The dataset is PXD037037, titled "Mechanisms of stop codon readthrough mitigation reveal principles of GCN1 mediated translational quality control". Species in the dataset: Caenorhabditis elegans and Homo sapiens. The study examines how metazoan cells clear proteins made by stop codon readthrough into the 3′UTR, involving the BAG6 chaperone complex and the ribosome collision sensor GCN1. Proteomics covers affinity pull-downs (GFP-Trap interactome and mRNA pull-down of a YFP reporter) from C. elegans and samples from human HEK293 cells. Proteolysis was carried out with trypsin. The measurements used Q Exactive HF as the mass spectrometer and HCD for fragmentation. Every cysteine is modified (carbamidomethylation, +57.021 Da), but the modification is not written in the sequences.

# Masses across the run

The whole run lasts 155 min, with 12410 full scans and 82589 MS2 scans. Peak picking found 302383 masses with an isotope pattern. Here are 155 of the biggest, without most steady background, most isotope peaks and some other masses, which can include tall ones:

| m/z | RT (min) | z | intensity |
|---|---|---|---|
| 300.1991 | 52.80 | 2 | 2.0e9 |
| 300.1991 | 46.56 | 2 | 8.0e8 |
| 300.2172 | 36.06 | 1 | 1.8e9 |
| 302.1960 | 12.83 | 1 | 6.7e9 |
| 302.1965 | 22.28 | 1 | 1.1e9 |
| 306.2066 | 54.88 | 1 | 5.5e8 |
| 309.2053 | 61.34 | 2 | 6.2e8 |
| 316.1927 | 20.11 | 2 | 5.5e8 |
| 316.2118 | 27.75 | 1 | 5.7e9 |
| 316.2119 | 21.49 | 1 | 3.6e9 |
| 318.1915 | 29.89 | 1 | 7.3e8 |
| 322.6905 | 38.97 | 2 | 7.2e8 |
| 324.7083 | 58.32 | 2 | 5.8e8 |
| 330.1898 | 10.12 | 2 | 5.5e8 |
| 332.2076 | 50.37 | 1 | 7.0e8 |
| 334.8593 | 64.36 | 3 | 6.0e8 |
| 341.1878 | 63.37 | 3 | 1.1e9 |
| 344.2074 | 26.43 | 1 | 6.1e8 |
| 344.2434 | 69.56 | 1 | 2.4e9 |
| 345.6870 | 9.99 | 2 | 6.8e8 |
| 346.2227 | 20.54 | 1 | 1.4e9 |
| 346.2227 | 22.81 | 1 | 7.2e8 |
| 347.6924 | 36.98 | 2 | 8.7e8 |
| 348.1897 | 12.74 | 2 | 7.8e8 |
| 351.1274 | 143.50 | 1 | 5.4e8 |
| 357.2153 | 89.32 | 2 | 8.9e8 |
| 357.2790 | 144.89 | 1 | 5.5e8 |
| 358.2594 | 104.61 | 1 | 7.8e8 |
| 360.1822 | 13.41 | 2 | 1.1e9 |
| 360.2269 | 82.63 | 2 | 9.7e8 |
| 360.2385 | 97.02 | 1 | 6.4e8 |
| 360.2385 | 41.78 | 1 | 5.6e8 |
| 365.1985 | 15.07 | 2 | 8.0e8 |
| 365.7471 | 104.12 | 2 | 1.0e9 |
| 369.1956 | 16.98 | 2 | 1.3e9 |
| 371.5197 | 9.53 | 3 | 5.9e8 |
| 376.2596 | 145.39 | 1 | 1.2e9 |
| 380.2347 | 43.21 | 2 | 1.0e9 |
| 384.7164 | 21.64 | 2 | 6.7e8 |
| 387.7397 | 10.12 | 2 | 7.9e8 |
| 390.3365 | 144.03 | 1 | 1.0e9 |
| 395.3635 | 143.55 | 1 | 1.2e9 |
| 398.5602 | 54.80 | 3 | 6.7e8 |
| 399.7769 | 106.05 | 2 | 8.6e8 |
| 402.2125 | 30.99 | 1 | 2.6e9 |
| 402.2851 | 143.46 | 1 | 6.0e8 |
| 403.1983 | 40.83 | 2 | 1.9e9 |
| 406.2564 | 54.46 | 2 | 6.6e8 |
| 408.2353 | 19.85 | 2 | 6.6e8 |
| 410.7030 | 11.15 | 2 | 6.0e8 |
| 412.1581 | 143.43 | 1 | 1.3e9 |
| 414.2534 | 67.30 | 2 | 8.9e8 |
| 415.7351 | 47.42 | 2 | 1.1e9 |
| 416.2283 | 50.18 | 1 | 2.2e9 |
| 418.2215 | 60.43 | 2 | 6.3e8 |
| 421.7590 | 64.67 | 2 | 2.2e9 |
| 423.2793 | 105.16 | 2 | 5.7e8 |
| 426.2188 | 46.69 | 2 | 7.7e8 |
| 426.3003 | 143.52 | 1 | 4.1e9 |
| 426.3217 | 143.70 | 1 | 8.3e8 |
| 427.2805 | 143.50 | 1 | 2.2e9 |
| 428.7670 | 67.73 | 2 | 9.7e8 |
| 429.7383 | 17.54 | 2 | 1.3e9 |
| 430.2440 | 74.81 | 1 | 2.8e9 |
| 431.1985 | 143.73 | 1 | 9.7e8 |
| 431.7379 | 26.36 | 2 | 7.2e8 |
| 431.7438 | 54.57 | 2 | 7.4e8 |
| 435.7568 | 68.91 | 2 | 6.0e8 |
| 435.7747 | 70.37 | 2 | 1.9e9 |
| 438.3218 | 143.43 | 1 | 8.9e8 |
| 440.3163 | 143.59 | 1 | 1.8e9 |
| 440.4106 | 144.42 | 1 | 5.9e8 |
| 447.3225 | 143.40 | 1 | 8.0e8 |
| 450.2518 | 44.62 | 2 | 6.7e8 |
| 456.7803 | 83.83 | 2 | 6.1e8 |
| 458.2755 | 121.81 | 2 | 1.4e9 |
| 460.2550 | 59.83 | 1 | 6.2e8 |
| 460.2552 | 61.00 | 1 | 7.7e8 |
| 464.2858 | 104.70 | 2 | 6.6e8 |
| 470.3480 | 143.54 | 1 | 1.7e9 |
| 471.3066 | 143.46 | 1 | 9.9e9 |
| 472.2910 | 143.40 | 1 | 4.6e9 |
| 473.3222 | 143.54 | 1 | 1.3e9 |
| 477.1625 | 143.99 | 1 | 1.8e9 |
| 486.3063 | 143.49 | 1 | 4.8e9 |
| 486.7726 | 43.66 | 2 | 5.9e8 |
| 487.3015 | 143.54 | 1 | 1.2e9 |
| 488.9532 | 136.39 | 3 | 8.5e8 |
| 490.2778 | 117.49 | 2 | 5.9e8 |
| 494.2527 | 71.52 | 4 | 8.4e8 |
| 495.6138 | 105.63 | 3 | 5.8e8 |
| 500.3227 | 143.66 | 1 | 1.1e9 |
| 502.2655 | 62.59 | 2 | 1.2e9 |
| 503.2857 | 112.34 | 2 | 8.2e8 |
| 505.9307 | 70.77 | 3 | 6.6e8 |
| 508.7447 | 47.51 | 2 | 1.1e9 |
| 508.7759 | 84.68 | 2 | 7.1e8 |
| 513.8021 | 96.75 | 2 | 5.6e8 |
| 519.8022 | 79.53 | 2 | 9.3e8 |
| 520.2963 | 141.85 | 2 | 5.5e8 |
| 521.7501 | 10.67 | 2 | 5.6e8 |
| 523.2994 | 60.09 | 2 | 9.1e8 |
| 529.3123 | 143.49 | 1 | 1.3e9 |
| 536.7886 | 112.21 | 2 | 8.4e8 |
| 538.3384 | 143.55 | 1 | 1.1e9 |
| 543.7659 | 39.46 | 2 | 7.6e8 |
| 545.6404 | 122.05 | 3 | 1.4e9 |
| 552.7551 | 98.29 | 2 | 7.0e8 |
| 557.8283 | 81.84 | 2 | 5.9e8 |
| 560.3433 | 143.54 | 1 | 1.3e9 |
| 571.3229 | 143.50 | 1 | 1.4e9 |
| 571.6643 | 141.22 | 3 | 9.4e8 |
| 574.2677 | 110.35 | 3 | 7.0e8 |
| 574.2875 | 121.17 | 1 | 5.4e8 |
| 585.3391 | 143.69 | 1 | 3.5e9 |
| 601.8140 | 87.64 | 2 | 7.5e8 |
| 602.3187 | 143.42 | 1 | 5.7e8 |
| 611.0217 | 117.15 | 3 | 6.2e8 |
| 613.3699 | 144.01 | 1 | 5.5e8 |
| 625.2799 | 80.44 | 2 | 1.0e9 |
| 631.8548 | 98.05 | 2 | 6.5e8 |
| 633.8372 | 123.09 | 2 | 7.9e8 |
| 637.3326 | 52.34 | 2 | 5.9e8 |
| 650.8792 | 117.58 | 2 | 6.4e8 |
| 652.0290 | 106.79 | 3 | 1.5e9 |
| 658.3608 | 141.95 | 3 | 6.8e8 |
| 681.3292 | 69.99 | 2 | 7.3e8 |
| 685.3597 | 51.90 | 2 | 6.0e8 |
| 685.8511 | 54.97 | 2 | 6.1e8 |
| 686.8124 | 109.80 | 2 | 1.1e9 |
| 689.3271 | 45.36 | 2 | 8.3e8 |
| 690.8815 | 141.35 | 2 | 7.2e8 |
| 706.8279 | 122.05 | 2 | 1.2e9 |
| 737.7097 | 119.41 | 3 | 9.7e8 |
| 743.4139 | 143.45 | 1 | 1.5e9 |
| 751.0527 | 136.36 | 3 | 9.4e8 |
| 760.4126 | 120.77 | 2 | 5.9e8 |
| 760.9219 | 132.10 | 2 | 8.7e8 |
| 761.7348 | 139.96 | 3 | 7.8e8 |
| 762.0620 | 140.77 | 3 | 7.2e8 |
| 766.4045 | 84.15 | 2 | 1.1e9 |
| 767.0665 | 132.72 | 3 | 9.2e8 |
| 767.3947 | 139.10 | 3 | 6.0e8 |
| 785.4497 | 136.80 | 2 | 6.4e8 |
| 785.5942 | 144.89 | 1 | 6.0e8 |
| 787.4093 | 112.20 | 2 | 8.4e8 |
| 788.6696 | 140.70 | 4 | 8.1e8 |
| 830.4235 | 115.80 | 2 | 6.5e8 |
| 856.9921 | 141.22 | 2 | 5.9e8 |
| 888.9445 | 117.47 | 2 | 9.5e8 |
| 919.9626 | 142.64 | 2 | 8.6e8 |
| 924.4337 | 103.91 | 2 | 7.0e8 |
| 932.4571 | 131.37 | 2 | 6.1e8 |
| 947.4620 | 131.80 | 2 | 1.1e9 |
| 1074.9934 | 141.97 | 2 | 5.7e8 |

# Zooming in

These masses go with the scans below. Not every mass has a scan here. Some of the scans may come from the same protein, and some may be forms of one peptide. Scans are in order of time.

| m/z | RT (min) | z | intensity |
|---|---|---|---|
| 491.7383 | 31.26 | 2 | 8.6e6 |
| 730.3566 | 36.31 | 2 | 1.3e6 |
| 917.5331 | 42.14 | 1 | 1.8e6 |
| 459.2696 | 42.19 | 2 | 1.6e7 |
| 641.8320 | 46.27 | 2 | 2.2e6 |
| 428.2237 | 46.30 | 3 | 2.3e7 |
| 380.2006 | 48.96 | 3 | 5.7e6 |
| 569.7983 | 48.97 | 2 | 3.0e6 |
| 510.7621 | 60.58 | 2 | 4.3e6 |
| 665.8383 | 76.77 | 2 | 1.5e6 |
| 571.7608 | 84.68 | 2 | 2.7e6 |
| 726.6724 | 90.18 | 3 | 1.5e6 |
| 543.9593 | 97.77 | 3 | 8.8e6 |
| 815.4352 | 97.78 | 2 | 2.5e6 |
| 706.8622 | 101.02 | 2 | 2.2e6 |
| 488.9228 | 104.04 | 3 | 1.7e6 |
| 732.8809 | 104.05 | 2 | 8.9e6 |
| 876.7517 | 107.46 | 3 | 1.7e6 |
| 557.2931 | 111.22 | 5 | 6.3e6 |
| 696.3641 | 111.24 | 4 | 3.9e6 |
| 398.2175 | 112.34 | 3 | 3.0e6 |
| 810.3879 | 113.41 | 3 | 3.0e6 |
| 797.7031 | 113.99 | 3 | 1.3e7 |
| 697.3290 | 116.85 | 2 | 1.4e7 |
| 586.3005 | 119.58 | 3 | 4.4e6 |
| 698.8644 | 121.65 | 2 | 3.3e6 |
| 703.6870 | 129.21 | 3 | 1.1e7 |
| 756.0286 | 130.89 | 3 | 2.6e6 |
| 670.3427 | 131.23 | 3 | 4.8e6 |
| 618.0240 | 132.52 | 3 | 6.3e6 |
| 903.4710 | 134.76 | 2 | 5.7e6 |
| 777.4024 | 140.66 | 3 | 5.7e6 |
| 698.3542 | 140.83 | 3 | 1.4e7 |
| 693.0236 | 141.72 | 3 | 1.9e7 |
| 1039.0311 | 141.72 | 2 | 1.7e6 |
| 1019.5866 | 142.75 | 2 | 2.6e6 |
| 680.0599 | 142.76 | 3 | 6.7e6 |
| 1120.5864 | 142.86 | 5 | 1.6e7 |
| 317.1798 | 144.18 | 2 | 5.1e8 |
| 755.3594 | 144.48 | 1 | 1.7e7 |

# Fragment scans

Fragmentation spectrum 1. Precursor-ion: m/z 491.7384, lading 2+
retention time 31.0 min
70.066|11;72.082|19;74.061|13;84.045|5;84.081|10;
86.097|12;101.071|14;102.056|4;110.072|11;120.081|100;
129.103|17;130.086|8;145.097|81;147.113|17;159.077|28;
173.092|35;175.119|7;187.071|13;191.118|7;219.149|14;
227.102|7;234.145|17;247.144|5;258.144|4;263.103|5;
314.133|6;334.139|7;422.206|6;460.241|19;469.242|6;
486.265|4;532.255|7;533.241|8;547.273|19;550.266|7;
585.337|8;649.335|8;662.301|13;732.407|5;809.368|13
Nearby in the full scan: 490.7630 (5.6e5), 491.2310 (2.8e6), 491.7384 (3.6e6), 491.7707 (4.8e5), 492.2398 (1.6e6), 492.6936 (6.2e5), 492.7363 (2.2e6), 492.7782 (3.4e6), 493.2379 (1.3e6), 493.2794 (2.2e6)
Proposed sequence: DAFVQM(+15.99)QK - almost certain
From: Putative serine protease F56F10.1 (F56F10.1, P90893)
Fragment assignments:
72.082 → immonium V
84.045 → immonium Q-NH3
84.081 → immonium K-NH3
101.071 → immonium Q
120.081 → immonium F
129.103 → y1-H2O
130.086 → y1-NH3
147.113 → y1
159.077 → a2
187.071 → b2
258.144 → y2-NH3
334.139 → b3
422.206 → y3
486.265 → y4-CH4SO
532.255 → y4-H2O
533.241 → y4-NH3
550.266 → y4
585.337 → y5-CH4SO
649.335 → y5
732.407 → y6-CH4SO

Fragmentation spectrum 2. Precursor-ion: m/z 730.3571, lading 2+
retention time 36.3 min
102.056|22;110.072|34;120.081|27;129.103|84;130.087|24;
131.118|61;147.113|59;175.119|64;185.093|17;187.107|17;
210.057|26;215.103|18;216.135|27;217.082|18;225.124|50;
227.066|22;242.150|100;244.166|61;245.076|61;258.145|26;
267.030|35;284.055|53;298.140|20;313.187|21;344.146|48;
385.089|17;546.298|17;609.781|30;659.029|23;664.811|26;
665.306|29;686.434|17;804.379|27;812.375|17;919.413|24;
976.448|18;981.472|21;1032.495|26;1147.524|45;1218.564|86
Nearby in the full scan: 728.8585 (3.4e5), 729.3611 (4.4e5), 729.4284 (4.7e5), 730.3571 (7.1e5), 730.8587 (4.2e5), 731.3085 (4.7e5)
Proposed sequence: LQADLDEERNEK - almost certain
From: Spindle apparatus protein lin-5 (lin-5, P45970)
Fragment assignments:
102.056 → immonium E
129.103 → y1-H2O
130.087 → y1-NH3
147.113 → y1
217.082 → internal DE-CO
225.124 → b2-NH3
227.066 → internal DE-H2O
242.150 → b2
245.076 → internal DE
258.145 → y2-H2O
313.187 → b3
344.146 → internal DLD
546.298 → y4
609.781 → y10++
664.811 → y11-H2O++
665.306 → y11-NH3++
804.379 → y6
919.413 → y7
1032.495 → y8
1147.524 → y9
1218.564 → y10

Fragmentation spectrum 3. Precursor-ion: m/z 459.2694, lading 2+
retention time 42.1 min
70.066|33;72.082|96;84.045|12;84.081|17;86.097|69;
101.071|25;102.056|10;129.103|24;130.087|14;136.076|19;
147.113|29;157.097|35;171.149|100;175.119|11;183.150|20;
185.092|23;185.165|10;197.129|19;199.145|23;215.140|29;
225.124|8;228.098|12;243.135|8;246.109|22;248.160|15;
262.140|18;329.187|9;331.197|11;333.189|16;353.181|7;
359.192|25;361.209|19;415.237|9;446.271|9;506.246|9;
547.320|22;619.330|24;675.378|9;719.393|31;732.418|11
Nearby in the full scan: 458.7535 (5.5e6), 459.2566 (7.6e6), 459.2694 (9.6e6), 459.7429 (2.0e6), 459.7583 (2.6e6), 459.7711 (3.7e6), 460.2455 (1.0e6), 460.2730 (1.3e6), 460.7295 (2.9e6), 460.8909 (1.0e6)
Proposed sequence: VVSSAIVDK - almost certain
From: Probable 26S proteasome regulatory subunit 10B (rpt-4, O17071)
Fragment assignments:
72.082 → immonium V
84.081 → immonium K-NH3
86.097 → immonium L/I
129.103 → y1-H2O
130.087 → y1-NH3
147.113 → y1
171.149 → a2
199.145 → b2
228.098 → internal SSA-H2O
246.109 → internal SSA
262.140 → y2
359.192 → internal SSAI
361.209 → y3
719.393 → y7

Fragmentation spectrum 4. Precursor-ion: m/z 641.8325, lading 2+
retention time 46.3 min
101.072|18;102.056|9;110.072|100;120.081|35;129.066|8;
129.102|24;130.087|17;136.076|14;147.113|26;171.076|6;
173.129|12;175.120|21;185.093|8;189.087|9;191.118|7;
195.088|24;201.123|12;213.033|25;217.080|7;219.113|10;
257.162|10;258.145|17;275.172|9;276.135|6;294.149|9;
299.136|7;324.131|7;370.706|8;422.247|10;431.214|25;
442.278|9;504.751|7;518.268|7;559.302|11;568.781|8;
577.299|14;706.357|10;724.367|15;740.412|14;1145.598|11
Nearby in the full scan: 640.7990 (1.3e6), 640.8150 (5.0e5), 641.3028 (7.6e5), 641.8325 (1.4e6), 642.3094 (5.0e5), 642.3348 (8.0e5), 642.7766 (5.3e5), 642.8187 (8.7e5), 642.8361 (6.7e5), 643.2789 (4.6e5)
Proposed sequence: HGETVSIHFQK - almost certain
From: Late endosomal/lysosomal adaptor and MAPK and MTOR activator 5 (lmtr-5, O17268)
Fragment assignments:
101.072 → immonium Q
102.056 → immonium E
110.072 → immonium H
120.081 → immonium F
129.102 → y1-H2O
130.087 → y1-NH3
147.113 → y1
173.129 → internal TV-CO
195.088 → b2
201.123 → internal TV
257.162 → y2-H2O
258.145 → y2-NH3
275.172 → y2
276.135 → internal FQ
324.131 → b3
431.214 → b8++
504.751 → b9++
559.302 → y4
568.781 → b10++
706.357 → b7-H2O
724.367 → b7
1145.598 → y10

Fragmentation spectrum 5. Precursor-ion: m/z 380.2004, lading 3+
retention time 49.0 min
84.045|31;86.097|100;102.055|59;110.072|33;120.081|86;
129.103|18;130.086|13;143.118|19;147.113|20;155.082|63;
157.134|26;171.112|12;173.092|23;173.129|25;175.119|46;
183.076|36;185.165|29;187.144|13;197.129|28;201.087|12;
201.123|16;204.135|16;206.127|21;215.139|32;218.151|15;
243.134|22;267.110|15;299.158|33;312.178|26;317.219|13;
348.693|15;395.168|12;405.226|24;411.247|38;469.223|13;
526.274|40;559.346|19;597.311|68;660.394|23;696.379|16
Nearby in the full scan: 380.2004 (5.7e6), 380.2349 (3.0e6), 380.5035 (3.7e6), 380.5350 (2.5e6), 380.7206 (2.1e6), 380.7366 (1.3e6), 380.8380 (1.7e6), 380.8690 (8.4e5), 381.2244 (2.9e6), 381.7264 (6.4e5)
Proposed sequence: EAELVADVHR - almost certain
From: Apical junction molecule ajm-1 (ajm-1, A0A1C3NSL9)
Fragment assignments:
84.045 → immonium E-H2O
86.097 → immonium L/I
102.055 → a1
110.072 → immonium H
143.118 → internal VA-CO
171.112 → internal VA
173.092 → a2
175.119 → y1
183.076 → b2-H2O
201.087 → b2
206.127 → y3++
215.139 → internal EL-CO
243.134 → internal EL
299.158 → y5++
312.178 → y2
348.693 → y6++
411.247 → y3
526.274 → y4
597.311 → y5
696.379 → y6

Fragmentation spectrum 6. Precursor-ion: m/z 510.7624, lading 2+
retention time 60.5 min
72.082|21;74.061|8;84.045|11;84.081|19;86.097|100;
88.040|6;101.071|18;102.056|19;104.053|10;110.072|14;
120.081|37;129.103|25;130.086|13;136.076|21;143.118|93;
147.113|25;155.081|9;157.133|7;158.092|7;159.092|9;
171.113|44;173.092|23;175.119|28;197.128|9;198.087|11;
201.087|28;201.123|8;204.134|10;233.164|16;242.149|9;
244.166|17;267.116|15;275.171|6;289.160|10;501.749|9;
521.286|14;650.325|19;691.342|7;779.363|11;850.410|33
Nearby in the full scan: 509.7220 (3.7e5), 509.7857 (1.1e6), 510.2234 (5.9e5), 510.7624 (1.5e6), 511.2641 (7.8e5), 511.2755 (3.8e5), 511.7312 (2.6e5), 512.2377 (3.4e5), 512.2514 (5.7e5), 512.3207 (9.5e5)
Proposed sequence: GIAEEAQFR - almost certain
From: Spindle apparatus protein lin-5 (lin-5, P45970)
Fragment assignments:
84.045 → immonium E-H2O
86.097 → immonium L/I
101.071 → immonium Q
102.056 → immonium E
120.081 → immonium F
143.118 → a2
158.092 → y1-NH3
171.113 → b2
173.092 → internal AE-CO
175.119 → y1
201.087 → internal AE
242.149 → b3
501.749 → prec-H2O++
521.286 → y4
650.325 → y5
779.363 → y6
850.410 → y7

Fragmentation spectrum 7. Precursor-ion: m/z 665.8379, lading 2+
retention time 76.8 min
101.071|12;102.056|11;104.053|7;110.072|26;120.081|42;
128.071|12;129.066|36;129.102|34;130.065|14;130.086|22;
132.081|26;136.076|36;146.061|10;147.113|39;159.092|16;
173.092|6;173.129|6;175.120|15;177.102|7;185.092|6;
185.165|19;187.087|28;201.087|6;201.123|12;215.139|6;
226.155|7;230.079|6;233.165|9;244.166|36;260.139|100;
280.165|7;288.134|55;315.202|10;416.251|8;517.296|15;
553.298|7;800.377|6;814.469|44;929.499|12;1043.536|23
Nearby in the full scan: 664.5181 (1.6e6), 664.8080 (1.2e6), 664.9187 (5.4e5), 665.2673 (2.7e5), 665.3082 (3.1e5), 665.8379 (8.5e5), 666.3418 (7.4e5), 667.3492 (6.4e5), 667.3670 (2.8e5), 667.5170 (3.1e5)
Proposed sequence: TWNDPSITTAPK - almost certain
From: Apical junction molecule ajm-1 (ajm-1, A0A1C3NSL9)
Fragment assignments:
129.102 → y1-H2O
130.086 → y1-NH3
147.113 → y1
159.092 → immonium W
173.092 → internal TA
173.129 → internal SI-CO
185.092 → internal PS
201.123 → internal SI
215.139 → internal IT
226.155 → y2-H2O
230.079 → internal ND
244.166 → y2
260.139 → a2
288.134 → b2
315.202 → y3
416.251 → y4
517.296 → y5
814.469 → y8
929.499 → y9
1043.536 → y10

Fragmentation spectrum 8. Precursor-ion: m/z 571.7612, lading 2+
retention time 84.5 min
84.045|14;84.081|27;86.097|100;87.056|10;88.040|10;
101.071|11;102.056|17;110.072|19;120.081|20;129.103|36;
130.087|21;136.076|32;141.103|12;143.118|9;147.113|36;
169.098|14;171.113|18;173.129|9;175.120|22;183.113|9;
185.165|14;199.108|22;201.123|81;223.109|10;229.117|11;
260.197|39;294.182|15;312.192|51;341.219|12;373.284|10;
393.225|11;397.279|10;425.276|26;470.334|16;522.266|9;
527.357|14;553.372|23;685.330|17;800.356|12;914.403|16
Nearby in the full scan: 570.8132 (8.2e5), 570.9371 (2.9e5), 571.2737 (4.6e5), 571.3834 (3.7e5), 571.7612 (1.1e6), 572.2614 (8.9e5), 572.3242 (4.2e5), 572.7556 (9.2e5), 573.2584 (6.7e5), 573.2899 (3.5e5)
Proposed sequence: DLNDYEFAR - almost certain
From: Spindle apparatus protein lin-5 (lin-5, P45970)
Fragment assignments:
84.045 → immonium E-H2O
86.097 → immonium L/I
87.056 → immonium N
88.040 → a1
102.056 → immonium E
120.081 → immonium F
136.076 → immonium Y
175.120 → y1
201.123 → a2
229.117 → b2
393.225 → y3
522.266 → y4
685.330 → y5
800.356 → y6
914.403 → y7

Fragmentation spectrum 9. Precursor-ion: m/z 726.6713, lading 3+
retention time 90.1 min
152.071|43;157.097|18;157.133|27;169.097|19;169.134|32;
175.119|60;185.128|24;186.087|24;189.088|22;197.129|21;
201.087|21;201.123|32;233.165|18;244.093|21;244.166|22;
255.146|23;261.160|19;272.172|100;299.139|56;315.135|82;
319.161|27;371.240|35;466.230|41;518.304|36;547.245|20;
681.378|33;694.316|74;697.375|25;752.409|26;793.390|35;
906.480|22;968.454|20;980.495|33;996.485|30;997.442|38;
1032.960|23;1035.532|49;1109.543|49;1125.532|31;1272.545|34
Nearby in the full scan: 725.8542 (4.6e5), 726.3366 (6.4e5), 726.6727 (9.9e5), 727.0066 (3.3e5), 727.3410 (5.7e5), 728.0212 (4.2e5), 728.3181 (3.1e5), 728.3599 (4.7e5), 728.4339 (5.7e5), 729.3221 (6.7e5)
Proposed sequence: LADADRDQEEELVFNEER - highly likely
From: Apical junction molecule ajm-1 (ajm-1, A0A1C3NSL9)
Fragment assignments:
157.133 → a2
175.119 → y1
185.128 → b2
547.245 → y4
694.316 → y5
793.390 → y6
906.480 → y7
997.442 → y16++
1032.960 → y17++
1272.545 → b11

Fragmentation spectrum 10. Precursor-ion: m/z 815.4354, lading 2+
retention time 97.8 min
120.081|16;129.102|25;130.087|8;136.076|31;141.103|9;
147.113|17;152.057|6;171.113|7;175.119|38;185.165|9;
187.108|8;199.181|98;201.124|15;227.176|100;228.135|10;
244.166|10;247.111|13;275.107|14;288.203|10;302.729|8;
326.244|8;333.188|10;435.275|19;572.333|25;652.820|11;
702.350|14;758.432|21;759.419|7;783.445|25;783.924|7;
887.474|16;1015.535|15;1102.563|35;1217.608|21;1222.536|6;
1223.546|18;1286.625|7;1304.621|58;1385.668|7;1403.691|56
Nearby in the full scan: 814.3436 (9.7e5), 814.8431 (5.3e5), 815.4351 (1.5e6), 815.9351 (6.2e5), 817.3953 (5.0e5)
Proposed sequence: IIVSDSQESVHFLR - almost certain
From: Splicing factor 3B subunit 3 (teg-4, O44985)
Fragment assignments:
120.081 → immonium F
175.119 → y1
187.108 → internal VS
199.181 → a2
227.176 → b2
288.203 → y2
326.244 → b3
435.275 → y3
572.333 → y4
652.820 → y11++
702.350 → y12++
758.432 → y6
887.474 → y7
1015.535 → y8
1102.563 → y9
1286.625 → y11-H2O
1304.621 → y11
1403.691 → y12

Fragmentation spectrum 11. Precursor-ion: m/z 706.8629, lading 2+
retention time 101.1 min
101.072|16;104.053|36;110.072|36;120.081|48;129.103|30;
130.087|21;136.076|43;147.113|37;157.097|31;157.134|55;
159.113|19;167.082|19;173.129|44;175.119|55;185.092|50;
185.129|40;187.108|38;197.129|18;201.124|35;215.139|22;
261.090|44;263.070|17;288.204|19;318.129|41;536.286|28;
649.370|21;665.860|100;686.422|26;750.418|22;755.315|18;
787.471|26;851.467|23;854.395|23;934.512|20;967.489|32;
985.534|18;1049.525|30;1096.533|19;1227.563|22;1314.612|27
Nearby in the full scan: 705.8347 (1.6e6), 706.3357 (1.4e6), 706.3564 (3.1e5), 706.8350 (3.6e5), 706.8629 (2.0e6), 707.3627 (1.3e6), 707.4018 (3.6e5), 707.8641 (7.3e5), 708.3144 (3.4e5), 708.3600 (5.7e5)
Proposed sequence: VSLDM(+15.99)TTLTIM(+15.99)R - almost certain
From: Probable 26S proteasome regulatory subunit 10B (rpt-4, O17071)
Fragment assignments:
104.053 → immonium M
159.113 → a2
175.119 → y1
187.108 → b2
536.286 → y4
649.370 → y5
686.422 → y6-CH4SO
750.418 → y6
787.471 → y7-CH4SO
851.467 → y7
1049.525 → y9-CH4SO

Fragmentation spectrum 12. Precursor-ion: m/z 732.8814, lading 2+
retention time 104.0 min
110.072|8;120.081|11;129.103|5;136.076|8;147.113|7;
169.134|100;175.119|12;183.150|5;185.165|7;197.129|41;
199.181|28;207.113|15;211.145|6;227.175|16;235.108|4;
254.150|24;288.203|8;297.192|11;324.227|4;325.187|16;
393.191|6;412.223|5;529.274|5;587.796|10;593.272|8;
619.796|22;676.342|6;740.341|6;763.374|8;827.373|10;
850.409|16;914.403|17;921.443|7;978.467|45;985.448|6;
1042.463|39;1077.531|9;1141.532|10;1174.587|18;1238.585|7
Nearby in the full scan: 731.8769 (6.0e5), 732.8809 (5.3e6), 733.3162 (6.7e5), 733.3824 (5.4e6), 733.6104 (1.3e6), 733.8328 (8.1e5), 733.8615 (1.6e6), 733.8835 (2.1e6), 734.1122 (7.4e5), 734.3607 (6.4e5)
Proposed sequence: ILPVGASSFAEAM(+15.99)R - almost certain
From: Enolase (enol-1, Q27527)
Fragment assignments:
120.081 → immonium F
175.119 → y1
199.181 → a2
227.175 → b2
254.150 → internal PVG
324.227 → b3
325.187 → internal PVGA
393.191 → y3
412.223 → internal PVGAS
529.274 → y5-CH4SO
587.796 → y12-CH4SO++
593.272 → y5
619.796 → y12++
676.342 → y13++
740.341 → y6
763.374 → y7-CH4SO
827.373 → y7
850.409 → y8-CH4SO
914.403 → y8
921.443 → y9-CH4SO
978.467 → y10-CH4SO
985.448 → y9
1042.463 → y10
1077.531 → y11-CH4SO
1141.532 → y11
1174.587 → y12-CH4SO
1238.585 → y12

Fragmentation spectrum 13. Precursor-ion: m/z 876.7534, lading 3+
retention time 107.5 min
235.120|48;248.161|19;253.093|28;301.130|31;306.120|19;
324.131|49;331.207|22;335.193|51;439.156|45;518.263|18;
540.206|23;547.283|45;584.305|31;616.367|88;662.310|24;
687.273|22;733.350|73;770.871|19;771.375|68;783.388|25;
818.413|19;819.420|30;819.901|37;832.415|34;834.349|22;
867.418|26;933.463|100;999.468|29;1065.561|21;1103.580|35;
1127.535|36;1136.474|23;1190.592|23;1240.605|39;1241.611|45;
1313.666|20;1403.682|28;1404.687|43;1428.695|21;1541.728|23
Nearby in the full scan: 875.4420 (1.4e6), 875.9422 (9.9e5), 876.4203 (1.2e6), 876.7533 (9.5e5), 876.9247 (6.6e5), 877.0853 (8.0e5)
Proposed sequence: LEQNVTAM(+15.99)MSSTGASGITVADSEGVR with an M+1 precursor - about even; or LEQNVTAMM(+15.99)SSTGASGITVADSEGVR with an M+1 precursor - about even
The site of the modification is ambiguous.
From: Late endosomal/lysosomal adaptor and MAPK and MTOR activator 5 (lmtr-5, O17268)
Fragment assignments (best match):
331.207 → y3
547.283 → y5
584.305 → b5
662.310 → y6
733.350 → y7
832.415 → y8
933.463 → y9
1103.580 → y11
1190.592 → y12

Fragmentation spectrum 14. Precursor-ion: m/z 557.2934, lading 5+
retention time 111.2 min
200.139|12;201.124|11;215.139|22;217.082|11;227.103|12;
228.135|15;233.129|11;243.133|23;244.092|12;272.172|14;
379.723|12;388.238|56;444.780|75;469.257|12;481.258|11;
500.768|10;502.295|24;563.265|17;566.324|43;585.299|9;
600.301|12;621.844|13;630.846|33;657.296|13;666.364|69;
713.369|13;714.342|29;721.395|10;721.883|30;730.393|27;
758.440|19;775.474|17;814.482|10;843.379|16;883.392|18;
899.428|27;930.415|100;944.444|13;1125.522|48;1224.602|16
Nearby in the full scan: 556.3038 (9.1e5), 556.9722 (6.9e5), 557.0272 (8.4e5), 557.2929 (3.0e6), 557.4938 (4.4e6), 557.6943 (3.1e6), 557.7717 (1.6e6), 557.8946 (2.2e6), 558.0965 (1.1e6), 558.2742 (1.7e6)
Proposed sequence: LEYLGHADPEVVQAEQDIPIHRPR - almost certain
From: Histidine acid phosphatase (pho-14, O17373)
Fragment assignments:
200.139 → internal VQ-CO
215.139 → a2
227.103 → internal PE
228.135 → internal VQ
243.133 → b2
244.092 → internal QD
272.172 → y2
379.723 → y6-NH3++
388.238 → y6++
444.780 → y7++
502.295 → y8++
563.265 → b10++
566.324 → y9++
621.844 → y10-H2O++
630.846 → y10++
666.364 → y11++
713.369 → b6
721.395 → y12-H2O++
721.883 → y12-NH3++
730.393 → y12++
758.440 → y6-NH3
775.474 → y6
899.428 → b8
1125.522 → b10
1224.602 → b11

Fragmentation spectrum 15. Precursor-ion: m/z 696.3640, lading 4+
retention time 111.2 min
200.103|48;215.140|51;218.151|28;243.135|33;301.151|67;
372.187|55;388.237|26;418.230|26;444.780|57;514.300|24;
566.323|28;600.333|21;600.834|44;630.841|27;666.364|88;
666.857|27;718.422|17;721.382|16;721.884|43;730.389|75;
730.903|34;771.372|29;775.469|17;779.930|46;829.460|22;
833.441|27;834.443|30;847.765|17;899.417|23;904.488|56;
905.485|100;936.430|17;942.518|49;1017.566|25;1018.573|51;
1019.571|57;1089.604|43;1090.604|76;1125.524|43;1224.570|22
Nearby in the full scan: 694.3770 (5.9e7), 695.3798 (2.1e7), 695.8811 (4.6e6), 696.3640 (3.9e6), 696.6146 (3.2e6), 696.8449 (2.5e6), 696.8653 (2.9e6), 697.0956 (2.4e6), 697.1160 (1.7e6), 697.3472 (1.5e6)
Same neutral mass as scan 14, in a different charge state and at about the same time. The peaks in common include that scan's b10, y6, y6++, y7++, y9++, y10++, y11++ and y12++.
Proposed sequence: LEYLGHADPEVVQAEQDIPIHRPR - highly likely
From: Histidine acid phosphatase (pho-14, O17373)
Fragment assignments:
200.103 → internal QA
215.140 → a2
243.135 → b2
388.237 → y6++
444.780 → y7++
566.323 → y9++
630.841 → y10++
666.364 → y11++
721.382 → y12-H2O++
721.884 → y12-NH3++
730.389 → y12++
775.469 → y6
779.930 → y13++
829.460 → y14++
899.417 → b8
942.518 → y16++
1125.524 → b10
1224.570 → b11

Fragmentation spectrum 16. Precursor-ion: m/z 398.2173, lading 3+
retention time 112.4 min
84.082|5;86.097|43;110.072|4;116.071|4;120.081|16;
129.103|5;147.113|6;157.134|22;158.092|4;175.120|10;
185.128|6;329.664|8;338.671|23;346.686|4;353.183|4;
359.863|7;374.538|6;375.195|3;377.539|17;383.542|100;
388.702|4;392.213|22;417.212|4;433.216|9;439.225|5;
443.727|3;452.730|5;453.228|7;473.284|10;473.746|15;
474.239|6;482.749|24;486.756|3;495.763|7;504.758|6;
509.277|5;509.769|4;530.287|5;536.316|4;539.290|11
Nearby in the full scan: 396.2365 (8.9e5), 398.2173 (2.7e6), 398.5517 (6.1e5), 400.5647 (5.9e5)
Proposed sequence: unidentified

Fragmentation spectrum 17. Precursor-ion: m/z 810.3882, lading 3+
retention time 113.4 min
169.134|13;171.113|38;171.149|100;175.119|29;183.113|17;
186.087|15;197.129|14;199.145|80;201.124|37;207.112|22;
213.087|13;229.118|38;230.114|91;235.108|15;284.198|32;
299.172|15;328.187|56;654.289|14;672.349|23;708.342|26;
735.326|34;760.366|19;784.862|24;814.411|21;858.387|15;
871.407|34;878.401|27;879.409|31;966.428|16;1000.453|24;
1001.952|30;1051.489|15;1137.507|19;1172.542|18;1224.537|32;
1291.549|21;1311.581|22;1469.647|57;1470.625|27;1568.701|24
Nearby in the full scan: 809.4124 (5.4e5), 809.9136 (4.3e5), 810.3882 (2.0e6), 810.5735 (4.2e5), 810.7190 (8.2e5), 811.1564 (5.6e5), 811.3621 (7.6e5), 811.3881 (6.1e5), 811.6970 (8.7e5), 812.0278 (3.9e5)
Proposed sequence: VVEVADTFVGTSSHEYGNFTNR - almost certain
From: Apical junction molecule ajm-1 (ajm-1, A0A1C3NSL9)
Fragment assignments:
171.113 → internal VA
171.149 → a2
175.119 → y1
199.145 → b2
201.124 → internal VE-CO
229.118 → internal VE
328.187 → b3
708.342 → y6
735.326 → y13++
784.862 → y14++
858.387 → y15++
871.407 → y7
966.428 → y17++
1000.453 → y8
1001.952 → y18++
1051.489 → y19++
1137.507 → y9
1224.537 → y10
1311.581 → y11
1469.647 → y13
1568.701 → y14

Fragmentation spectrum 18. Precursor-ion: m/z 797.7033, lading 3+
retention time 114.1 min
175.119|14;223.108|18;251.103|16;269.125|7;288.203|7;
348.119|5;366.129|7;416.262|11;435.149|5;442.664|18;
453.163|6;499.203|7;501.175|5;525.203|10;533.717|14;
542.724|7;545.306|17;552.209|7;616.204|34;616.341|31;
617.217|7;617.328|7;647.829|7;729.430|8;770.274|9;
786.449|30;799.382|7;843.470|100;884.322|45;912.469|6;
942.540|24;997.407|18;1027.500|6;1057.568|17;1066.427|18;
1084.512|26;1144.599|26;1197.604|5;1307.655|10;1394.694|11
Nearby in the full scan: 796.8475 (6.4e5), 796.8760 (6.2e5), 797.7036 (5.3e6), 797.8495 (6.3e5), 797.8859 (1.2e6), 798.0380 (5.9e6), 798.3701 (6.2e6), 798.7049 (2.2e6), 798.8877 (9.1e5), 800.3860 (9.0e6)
Proposed sequence: M(+15.99)SHEDPGNISYSDVGGLAEQIR - almost certain
From: Probable 26S proteasome regulatory subunit 10B (rpt-4, O17071)
Fragment assignments:
175.119 → y1
223.108 → internal SY-CO
251.103 → internal SY
269.125 → internal PGN
288.203 → y2
348.119 → internal YSD-H2O
366.129 → internal YSD
416.262 → y3
442.664 → b8++
453.163 → internal SYSD
499.203 → b9++
501.175 → b4
533.717 → b10-H2O++
542.724 → b10++
545.306 → y4
552.209 → b5-CH4SO
616.204 → b5
616.341 → y5
729.430 → y6
770.274 → b7
786.449 → y7
843.470 → y8
884.322 → b8
942.540 → y9
997.407 → b9
1057.568 → y10
1066.427 → b10-H2O
1144.599 → y11
1307.655 → y12
1394.694 → y13

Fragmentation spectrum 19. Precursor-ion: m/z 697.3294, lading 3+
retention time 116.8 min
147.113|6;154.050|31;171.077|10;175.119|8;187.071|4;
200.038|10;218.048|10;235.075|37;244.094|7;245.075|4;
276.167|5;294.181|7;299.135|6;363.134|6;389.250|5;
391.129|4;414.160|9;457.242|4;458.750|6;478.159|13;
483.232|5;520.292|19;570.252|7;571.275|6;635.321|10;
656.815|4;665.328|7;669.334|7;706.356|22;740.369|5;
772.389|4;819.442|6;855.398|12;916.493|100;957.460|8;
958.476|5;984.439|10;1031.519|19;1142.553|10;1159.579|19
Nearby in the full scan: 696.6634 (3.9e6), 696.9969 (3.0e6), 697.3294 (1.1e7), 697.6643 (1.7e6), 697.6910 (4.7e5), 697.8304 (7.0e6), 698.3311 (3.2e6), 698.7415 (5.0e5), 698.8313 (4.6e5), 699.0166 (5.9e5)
Proposed sequence: no confident match

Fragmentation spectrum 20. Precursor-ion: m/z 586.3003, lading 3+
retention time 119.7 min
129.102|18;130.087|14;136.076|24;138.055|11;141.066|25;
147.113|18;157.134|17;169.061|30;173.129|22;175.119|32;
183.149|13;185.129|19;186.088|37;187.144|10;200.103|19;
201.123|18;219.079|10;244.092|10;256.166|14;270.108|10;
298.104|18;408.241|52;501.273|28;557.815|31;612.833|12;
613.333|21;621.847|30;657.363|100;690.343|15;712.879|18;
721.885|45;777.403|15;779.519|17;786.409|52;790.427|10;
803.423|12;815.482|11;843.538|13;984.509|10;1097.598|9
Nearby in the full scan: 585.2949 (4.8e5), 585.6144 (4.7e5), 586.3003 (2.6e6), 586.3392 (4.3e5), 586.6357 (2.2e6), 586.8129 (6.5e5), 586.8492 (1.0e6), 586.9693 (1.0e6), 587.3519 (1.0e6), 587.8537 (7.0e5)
Proposed sequence: ANEEAQLADLLERER - almost certain
From: Apical junction molecule ajm-1 (ajm-1, A0A1C3NSL9)
Fragment assignments:
157.134 → internal LA-CO
169.061 → b2-NH3
175.119 → y1
185.129 → internal LA
186.088 → b2
200.103 → internal AQ
244.092 → internal NE
298.104 → b3-NH3
408.241 → y6++
501.273 → y8++
557.815 → y9++
612.833 → y10-H2O++
613.333 → y10-NH3++
621.847 → y10++
657.363 → y11++
712.879 → y12-H2O++
721.885 → y12++
777.403 → y13-H2O++
786.409 → y13++
815.482 → y6
984.509 → y8-NH3
1097.598 → y9-NH3

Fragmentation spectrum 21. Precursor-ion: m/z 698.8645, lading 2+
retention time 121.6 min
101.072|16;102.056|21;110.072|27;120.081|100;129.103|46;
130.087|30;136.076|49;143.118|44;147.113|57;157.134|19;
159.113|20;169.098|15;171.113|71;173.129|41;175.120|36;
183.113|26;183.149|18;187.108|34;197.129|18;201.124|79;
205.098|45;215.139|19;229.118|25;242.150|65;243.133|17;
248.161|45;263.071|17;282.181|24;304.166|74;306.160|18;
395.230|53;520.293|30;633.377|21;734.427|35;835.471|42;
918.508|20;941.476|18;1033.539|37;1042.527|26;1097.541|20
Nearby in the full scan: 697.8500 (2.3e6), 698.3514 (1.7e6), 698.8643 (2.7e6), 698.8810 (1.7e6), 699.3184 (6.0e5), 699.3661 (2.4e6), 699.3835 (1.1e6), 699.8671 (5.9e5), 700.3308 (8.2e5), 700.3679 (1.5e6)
Relative to scan 11, the neutral mass is about 16.00 Da lighter. Recurring here: that scan's b2 and y1. Shifted by that mass: scan 11's y4 to 520.293, y5 to 633.377, y6 to 734.427, y7 to 835.471.
Proposed sequence: VSLDM(+15.99)TTLTIMR - almost certain
From: Probable 26S proteasome regulatory subunit 10B (rpt-4, O17071)
Fragment assignments:
159.113 → a2
169.098 → b2-H2O
175.120 → y1
187.108 → b2
282.181 → b3-H2O
306.160 → y2
520.293 → y4
633.377 → y5
734.427 → y6
835.471 → y7
918.508 → y8-CH4SO
1033.539 → y9-CH4SO
1097.541 → y9

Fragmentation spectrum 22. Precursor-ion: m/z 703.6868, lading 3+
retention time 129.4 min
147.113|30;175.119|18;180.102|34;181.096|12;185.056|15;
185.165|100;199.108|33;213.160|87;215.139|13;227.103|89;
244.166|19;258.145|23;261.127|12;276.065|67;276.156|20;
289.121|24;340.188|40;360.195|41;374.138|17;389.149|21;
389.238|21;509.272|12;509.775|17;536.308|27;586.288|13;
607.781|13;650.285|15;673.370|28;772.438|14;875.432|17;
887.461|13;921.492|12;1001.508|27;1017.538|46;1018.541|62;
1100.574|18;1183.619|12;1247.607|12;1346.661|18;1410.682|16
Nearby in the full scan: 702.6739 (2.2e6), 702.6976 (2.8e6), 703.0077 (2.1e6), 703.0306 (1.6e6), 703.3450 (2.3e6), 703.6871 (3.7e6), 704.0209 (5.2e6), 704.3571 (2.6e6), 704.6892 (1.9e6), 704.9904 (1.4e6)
Proposed sequence: VIM(+15.99)PEIYM(+15.99)VNDVHFIEK - almost certain
From: Histidine acid phosphatase (pho-14, O17373)
Fragment assignments:
147.113 → y1
185.165 → a2
199.108 → internal PE-CO
213.160 → b2
227.103 → internal PE
258.145 → y2-H2O
261.127 → internal IM(+15.99)
276.156 → y2
340.188 → internal PEI
360.195 → b3
374.138 → internal M(+15.99)PE
389.238 → y3
536.308 → y4
586.288 → b5
650.285 → internal PEIYM(+15.99)
673.370 → y5
772.438 → y6
875.432 → y14++
887.461 → y7
1001.508 → y8
1100.574 → y9
1183.619 → y10-CH4SO
1247.607 → y10
1410.682 → y11

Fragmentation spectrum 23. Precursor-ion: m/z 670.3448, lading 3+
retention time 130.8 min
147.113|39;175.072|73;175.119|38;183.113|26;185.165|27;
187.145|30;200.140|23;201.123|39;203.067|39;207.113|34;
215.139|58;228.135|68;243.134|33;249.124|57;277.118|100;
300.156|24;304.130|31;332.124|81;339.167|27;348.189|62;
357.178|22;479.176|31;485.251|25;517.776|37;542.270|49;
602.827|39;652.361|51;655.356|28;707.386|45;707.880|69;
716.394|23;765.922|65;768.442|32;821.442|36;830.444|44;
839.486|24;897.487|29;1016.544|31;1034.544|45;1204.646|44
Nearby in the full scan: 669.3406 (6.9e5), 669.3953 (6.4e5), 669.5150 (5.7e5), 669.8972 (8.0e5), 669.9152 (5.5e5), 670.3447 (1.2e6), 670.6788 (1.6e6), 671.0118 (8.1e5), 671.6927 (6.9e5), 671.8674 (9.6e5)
Proposed sequence: DSFEVQVGLHELLGHGSGK - almost certain
From: Dipeptidyl peptidase 3 (dpt-1, G5ECW7)
Fragment assignments:
147.113 → y1
175.072 → a2
200.140 → internal VQ-CO
203.067 → b2
215.139 → internal EL-CO
228.135 → internal VQ
243.134 → internal EL
249.124 → internal FE-CO
277.118 → internal FE
332.124 → b3-H2O
339.167 → internal EVQ-H2O
348.189 → y4
357.178 → internal EVQ
479.176 → b4
485.251 → y5
517.776 → y10++
542.270 → y6
602.827 → y12++
652.361 → y13++
655.356 → y7
707.386 → y14-H2O++
707.880 → y14-NH3++
716.394 → y14++
765.922 → y15++
768.442 → y8
821.442 → y16-H2O++
830.444 → y16++
897.487 → y9
1016.544 → y10-H2O
1034.544 → y10
1204.646 → y12

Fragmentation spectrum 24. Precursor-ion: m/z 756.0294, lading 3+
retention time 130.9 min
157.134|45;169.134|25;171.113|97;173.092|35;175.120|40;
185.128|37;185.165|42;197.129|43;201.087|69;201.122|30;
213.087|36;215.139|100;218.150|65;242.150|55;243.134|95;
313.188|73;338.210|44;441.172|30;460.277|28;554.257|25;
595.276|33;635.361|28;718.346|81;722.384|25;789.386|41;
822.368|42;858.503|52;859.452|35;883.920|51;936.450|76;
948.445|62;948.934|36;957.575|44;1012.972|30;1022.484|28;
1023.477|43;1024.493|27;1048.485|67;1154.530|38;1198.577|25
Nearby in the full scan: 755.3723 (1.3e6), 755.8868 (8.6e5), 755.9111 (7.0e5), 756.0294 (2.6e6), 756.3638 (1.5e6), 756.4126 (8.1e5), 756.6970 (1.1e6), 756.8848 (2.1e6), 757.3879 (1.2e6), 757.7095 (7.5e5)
Proposed sequence: GIAEEAQFRAEELSCDLEAK - highly likely
From: Spindle apparatus protein lin-5 (lin-5, P45970)
Fragment assignments:
171.113 → b2
201.122 → y2-NH3
218.150 → y2
242.150 → b3
460.277 → y4
822.368 → y7
883.920 → y15++
948.445 → y16++
1012.972 → y17++
1048.485 → y18++

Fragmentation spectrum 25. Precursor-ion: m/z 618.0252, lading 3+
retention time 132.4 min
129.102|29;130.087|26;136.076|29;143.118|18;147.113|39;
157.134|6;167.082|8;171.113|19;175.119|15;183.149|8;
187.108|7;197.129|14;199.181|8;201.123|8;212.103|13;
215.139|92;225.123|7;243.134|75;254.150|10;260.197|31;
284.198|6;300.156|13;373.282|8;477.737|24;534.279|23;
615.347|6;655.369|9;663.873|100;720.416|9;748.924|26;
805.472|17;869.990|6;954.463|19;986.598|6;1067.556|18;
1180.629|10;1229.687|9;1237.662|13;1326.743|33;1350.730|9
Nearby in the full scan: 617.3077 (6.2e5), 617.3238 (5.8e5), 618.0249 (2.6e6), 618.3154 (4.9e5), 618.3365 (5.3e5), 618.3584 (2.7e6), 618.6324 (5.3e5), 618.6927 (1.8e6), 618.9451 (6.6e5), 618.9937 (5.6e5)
Proposed sequence: IEIGLPNEQSRLEILK - almost certain
From: Probable 26S proteasome regulatory subunit 10B (rpt-4, O17071)
Fragment assignments:
129.102 → y1-H2O
130.087 → y1-NH3
143.118 → internal IG-CO
147.113 → y1
171.113 → internal IG
212.103 → internal PN
215.139 → a2
225.123 → b2-H2O
243.134 → b2
260.197 → y2
284.198 → internal IGL
300.156 → internal EIG
373.282 → y3
615.347 → y10++
663.873 → y11++
720.416 → y12++
748.924 → y13++
805.472 → y14++
869.990 → y15++
986.598 → y8
1229.687 → y10
1237.662 → b11
1326.743 → y11
1350.730 → b12

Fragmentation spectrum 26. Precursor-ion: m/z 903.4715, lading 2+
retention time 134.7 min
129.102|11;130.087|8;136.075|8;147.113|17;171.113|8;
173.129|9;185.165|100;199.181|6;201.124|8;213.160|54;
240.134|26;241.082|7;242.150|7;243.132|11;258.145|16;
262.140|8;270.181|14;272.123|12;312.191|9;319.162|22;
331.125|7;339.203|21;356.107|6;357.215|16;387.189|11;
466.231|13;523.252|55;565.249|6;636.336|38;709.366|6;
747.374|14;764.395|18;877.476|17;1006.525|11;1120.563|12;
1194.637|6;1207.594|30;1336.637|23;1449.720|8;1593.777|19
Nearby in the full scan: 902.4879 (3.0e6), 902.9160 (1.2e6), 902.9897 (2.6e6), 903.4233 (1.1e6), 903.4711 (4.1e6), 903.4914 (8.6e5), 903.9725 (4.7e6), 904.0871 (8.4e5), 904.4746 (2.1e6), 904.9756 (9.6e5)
Proposed sequence: VIGSLESNELQLGFGDK - almost certain
From: Dipeptidyl peptidase 3 (dpt-1, G5ECW7)
Fragment assignments:
129.102 → y1-H2O
130.087 → y1-NH3
147.113 → y1
171.113 → internal IG
173.129 → internal SL-CO
185.165 → a2
201.124 → internal SL
213.160 → b2
240.134 → internal IGS-H2O
242.150 → internal LQ
243.132 → internal LE
258.145 → internal IGS
262.140 → y2
270.181 → b3
319.162 → y3
331.125 → internal ESN
339.203 → b4-H2O
357.215 → b4
387.189 → internal GSLE
466.231 → y4
523.252 → y5
636.336 → y6
747.374 → y7-NH3
764.395 → y7
877.476 → y8
1006.525 → y9
1120.563 → y10
1207.594 → y11
1336.637 → y12
1449.720 → y13
1593.777 → y15

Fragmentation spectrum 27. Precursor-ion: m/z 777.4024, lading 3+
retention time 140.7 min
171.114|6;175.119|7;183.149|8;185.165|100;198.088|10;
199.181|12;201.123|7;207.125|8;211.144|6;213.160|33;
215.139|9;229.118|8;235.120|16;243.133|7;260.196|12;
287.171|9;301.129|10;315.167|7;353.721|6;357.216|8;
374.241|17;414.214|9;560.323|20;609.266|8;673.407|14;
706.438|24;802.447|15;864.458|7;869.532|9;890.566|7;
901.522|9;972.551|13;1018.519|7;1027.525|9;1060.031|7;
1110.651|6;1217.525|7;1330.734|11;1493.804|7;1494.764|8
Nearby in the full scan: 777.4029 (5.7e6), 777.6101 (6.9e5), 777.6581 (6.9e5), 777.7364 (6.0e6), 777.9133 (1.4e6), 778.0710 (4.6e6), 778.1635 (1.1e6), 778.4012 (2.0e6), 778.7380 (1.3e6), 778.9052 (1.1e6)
Proposed sequence: VIEGGM(+15.99)PHYTASVAVELWNLK - almost certain
From: Histidine acid phosphatase (pho-14, O17373)
Fragment assignments:
171.114 → internal VA
185.165 → a2
201.123 → internal VE-CO
207.125 → internal PH-CO
213.160 → b2
215.139 → internal IE-CO
229.118 → internal VE
235.120 → internal PH
243.133 → internal IE
260.196 → y2
301.129 → internal HY
357.216 → y3-NH3
374.241 → y3
414.214 → internal LWN
560.323 → y4
673.407 → y5
802.447 → y6
864.458 → y15++
901.522 → y7
972.551 → y8
1330.734 → y12
1493.804 → y13

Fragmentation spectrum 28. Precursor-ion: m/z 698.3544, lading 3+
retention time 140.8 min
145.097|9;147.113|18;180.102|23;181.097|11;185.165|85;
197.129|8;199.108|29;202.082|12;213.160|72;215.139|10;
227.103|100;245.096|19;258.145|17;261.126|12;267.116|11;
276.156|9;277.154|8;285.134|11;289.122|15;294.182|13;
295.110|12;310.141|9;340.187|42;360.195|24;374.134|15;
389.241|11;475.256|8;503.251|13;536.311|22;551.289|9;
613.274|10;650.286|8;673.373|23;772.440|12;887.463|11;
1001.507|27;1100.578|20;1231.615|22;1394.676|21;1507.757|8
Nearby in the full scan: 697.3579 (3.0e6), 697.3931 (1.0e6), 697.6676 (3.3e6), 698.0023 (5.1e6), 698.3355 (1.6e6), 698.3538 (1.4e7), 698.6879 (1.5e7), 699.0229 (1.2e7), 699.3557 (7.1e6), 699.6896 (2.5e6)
Against scan 22, this peptide measures about 16.00 Da lighter. Shared peaks include that scan's y2, y3, y4, y5, y6, y7, y8 and y9. Moved by the same mass: that scan's y10 to 1231.615, y11 to 1394.676.
Proposed sequence: VIM(+15.99)PEIYMVNDVHFIEK - almost certain
From: Histidine acid phosphatase (pho-14, O17373)
Fragment assignments:
147.113 → y1
185.165 → a2
199.108 → internal PE-CO
213.160 → b2
227.103 → internal PE
245.096 → internal M(+15.99)P
258.145 → y2-H2O
261.126 → internal IM(+15.99)
267.116 → internal YM-CO
276.156 → y2
277.154 → internal IY
285.134 → internal HF
295.110 → internal YM
340.187 → internal PEI
360.195 → b3
389.241 → y3
503.251 → internal PEIY
536.311 → y4
673.373 → y5
772.440 → y6
887.463 → y7
1001.507 → y8
1100.578 → y9
1231.615 → y10
1394.676 → y11
1507.757 → y12

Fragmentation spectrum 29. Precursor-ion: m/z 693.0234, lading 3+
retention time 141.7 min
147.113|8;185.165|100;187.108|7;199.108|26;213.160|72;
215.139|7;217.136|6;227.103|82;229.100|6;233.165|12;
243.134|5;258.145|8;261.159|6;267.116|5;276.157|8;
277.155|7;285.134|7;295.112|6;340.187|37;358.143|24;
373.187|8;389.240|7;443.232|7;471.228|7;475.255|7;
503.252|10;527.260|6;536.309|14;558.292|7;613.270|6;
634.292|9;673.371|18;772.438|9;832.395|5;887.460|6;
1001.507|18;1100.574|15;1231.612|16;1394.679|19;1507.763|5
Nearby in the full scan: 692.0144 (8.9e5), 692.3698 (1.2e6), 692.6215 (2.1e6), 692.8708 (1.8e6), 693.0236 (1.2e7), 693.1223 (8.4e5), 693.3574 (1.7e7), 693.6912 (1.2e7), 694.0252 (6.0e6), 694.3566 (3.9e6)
Compared with scan 28, this peptide measures about 15.99 Da lighter. Recurring here: scan 28's y5, y6, y7, y8, y9, y10, y11 and y12.
Proposed sequence: VIMPEIYMVNDVHFIEK - almost certain
From: Histidine acid phosphatase (pho-14, O17373)
Fragment assignments:
147.113 → y1
185.165 → a2
199.108 → internal PE-CO
213.160 → b2
215.139 → internal EI-CO
227.103 → internal PE
229.100 → internal MP
233.165 → internal FI-CO
243.134 → internal EI
258.145 → y2-H2O
261.159 → internal FI
267.116 → internal YM-CO
276.157 → y2
277.155 → internal IY
285.134 → internal HF
295.112 → internal YM
340.187 → internal PEI
358.143 → internal MPE
389.240 → y3
471.228 → internal IMPE
503.252 → internal PEIY
527.260 → internal HFIE
536.309 → y4
634.292 → internal PEIYM
673.371 → y5
772.438 → y6
887.460 → y7
1001.507 → y8
1100.574 → y9
1231.612 → y10
1394.679 → y11
1507.763 → y12

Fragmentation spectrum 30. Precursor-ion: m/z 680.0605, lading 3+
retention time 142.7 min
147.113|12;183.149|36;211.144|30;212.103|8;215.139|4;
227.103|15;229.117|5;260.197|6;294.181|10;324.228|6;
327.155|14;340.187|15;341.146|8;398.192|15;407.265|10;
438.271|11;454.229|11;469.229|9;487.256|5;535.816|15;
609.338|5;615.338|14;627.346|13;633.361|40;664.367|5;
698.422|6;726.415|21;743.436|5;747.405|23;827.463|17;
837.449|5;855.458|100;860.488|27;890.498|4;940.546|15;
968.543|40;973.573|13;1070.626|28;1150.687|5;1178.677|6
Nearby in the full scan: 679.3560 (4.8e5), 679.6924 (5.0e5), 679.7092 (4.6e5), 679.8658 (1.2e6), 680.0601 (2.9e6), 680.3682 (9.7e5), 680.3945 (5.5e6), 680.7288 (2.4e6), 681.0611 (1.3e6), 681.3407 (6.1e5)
Proposed sequence: ELREVVELPLINPELFK - almost certain
From: Probable 26S proteasome regulatory subunit 10B (rpt-4, O17071)
Fragment assignments:
147.113 → y1
183.149 → internal LP-CO
211.144 → internal LP
212.103 → internal NP
215.139 → a2
227.103 → internal PE
229.117 → internal EV
294.181 → y2
324.228 → internal LPL
340.187 → internal ELP
341.146 → internal NPE
407.265 → y3
438.271 → internal PLIN
454.229 → internal INPE
487.256 → internal PELF
535.816 → y9++
609.338 → b5-H2O
627.346 → b5
633.361 → y5
664.367 → internal PLINPE
698.422 → a6
726.415 → b6
747.405 → y6
827.463 → a7
837.449 → b7-H2O
855.458 → b7
860.488 → y7
940.546 → a8
968.543 → b8
973.573 → y8
1070.626 → y9
1150.687 → a10
1178.677 → b10

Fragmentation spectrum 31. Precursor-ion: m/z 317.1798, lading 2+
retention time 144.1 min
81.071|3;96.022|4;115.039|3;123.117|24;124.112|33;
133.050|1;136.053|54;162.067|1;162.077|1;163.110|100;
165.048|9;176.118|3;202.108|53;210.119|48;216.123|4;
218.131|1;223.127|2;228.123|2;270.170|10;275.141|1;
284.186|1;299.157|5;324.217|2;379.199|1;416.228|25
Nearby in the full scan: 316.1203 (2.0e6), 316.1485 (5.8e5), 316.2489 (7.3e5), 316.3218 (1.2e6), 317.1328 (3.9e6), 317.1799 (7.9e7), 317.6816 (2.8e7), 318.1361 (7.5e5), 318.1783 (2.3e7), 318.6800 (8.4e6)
Proposed sequence: no reliable match

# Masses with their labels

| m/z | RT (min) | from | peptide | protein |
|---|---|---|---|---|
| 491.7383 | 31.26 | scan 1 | DAFVQM(+15.99)QK | F56F10.1 |
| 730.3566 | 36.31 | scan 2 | LQADLDEERNEK | lin-5 |
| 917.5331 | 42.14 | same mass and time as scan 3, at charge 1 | VVSSAIVDK | rpt-4 |
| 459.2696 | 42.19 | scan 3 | VVSSAIVDK | rpt-4 |
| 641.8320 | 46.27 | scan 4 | HGETVSIHFQK | lmtr-5 |
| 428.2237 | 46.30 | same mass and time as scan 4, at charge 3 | HGETVSIHFQK | lmtr-5 |
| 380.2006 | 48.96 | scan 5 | EAELVADVHR | ajm-1 |
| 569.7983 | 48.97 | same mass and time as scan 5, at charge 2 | EAELVADVHR | ajm-1 |
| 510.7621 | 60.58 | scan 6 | GIAEEAQFR | lin-5 |
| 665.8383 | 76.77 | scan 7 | TWNDPSITTAPK | ajm-1 |
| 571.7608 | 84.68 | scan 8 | DLNDYEFAR | lin-5 |
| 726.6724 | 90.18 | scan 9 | LADADRDQEEELVFNEER | ajm-1 |
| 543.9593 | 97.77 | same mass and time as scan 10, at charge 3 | IIVSDSQESVHFLR | teg-4 |
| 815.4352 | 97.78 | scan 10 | IIVSDSQESVHFLR | teg-4 |
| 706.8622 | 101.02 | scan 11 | VSLDM(+15.99)TTLTIM(+15.99)R | rpt-4 |
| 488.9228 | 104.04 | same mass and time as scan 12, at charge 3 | ILPVGASSFAEAM(+15.99)R | enol-1 |
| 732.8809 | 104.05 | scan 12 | ILPVGASSFAEAM(+15.99)R | enol-1 |
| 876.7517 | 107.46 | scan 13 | LEQNVTAM(+15.99)MSSTGASGITVADSEGVR with an M+1 precursor (site uncertain) | lmtr-5 |
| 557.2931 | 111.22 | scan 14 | LEYLGHADPEVVQAEQDIPIHRPR | pho-14 |
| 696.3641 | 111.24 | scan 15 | LEYLGHADPEVVQAEQDIPIHRPR | pho-14 |
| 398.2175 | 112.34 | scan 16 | unknown | - |
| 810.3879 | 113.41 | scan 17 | VVEVADTFVGTSSHEYGNFTNR | ajm-1 |
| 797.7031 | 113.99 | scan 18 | M(+15.99)SHEDPGNISYSDVGGLAEQIR | rpt-4 |
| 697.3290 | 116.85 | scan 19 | unknown | - |
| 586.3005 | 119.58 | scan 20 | ANEEAQLADLLERER | ajm-1 |
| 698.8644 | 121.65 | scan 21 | VSLDM(+15.99)TTLTIMR | rpt-4 |
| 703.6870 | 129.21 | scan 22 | VIM(+15.99)PEIYM(+15.99)VNDVHFIEK | pho-14 |
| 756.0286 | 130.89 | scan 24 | GIAEEAQFRAEELSCDLEAK | lin-5 |
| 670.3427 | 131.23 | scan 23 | DSFEVQVGLHELLGHGSGK | dpt-1 |
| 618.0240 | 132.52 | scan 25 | IEIGLPNEQSRLEILK | rpt-4 |
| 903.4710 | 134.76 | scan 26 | VIGSLESNELQLGFGDK | dpt-1 |
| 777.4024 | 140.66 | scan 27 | VIEGGM(+15.99)PHYTASVAVELWNLK | pho-14 |
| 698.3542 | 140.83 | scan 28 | VIM(+15.99)PEIYMVNDVHFIEK | pho-14 |
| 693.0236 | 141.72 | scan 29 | VIMPEIYMVNDVHFIEK | pho-14 |
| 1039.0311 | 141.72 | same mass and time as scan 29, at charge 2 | VIMPEIYMVNDVHFIEK | pho-14 |
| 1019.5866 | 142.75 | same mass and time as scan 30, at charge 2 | ELREVVELPLINPELFK | rpt-4 |
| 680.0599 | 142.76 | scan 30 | ELREVVELPLINPELFK | rpt-4 |
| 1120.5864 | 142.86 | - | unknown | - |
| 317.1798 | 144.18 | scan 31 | unknown | - |
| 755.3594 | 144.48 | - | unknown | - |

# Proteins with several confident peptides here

- Scans 2, 6, 8 and 24: 4 peptides of Spindle apparatus protein lin-5 (lin-5, P45970). These scans cover residues 266-285, 343-351 and 469-480 of its 821 residues.
- Scans 3, 11, 18, 21, 25 and 30: 5 peptides of Probable 26S proteasome regulatory subunit 10B (rpt-4, O17071). These scans cover residues 115-126, 139-177, 215-223 and 316-331 of its 406 residues.
- Scans 4 and 13: 2 peptides of Late endosomal/lysosomal adaptor and MAPK and MTOR activator 5 (lmtr-5, O17268). These scans cover residues 5-30 and 85-95 of its 95 residues.
- Scans 5, 7, 9, 17 and 20: 5 peptides of Apical junction molecule ajm-1 (ajm-1, A0A1C3NSL9). These scans cover residues 97-114, 220-231, 675-684, 849-863 and 1346-1367 of its 1644 residues.
- Scans 14, 15, 22, 27, 28 and 29: 3 peptides of Histidine acid phosphatase (pho-14, O17373). These scans cover residues 17-40, 227-243 and 346-366 of its 440 residues.
- Scans 23 and 26: 2 peptides of Dipeptidyl peptidase 3 (dpt-1, G5ECW7). These scans cover residues 188-204 and 467-485 of its 745 residues.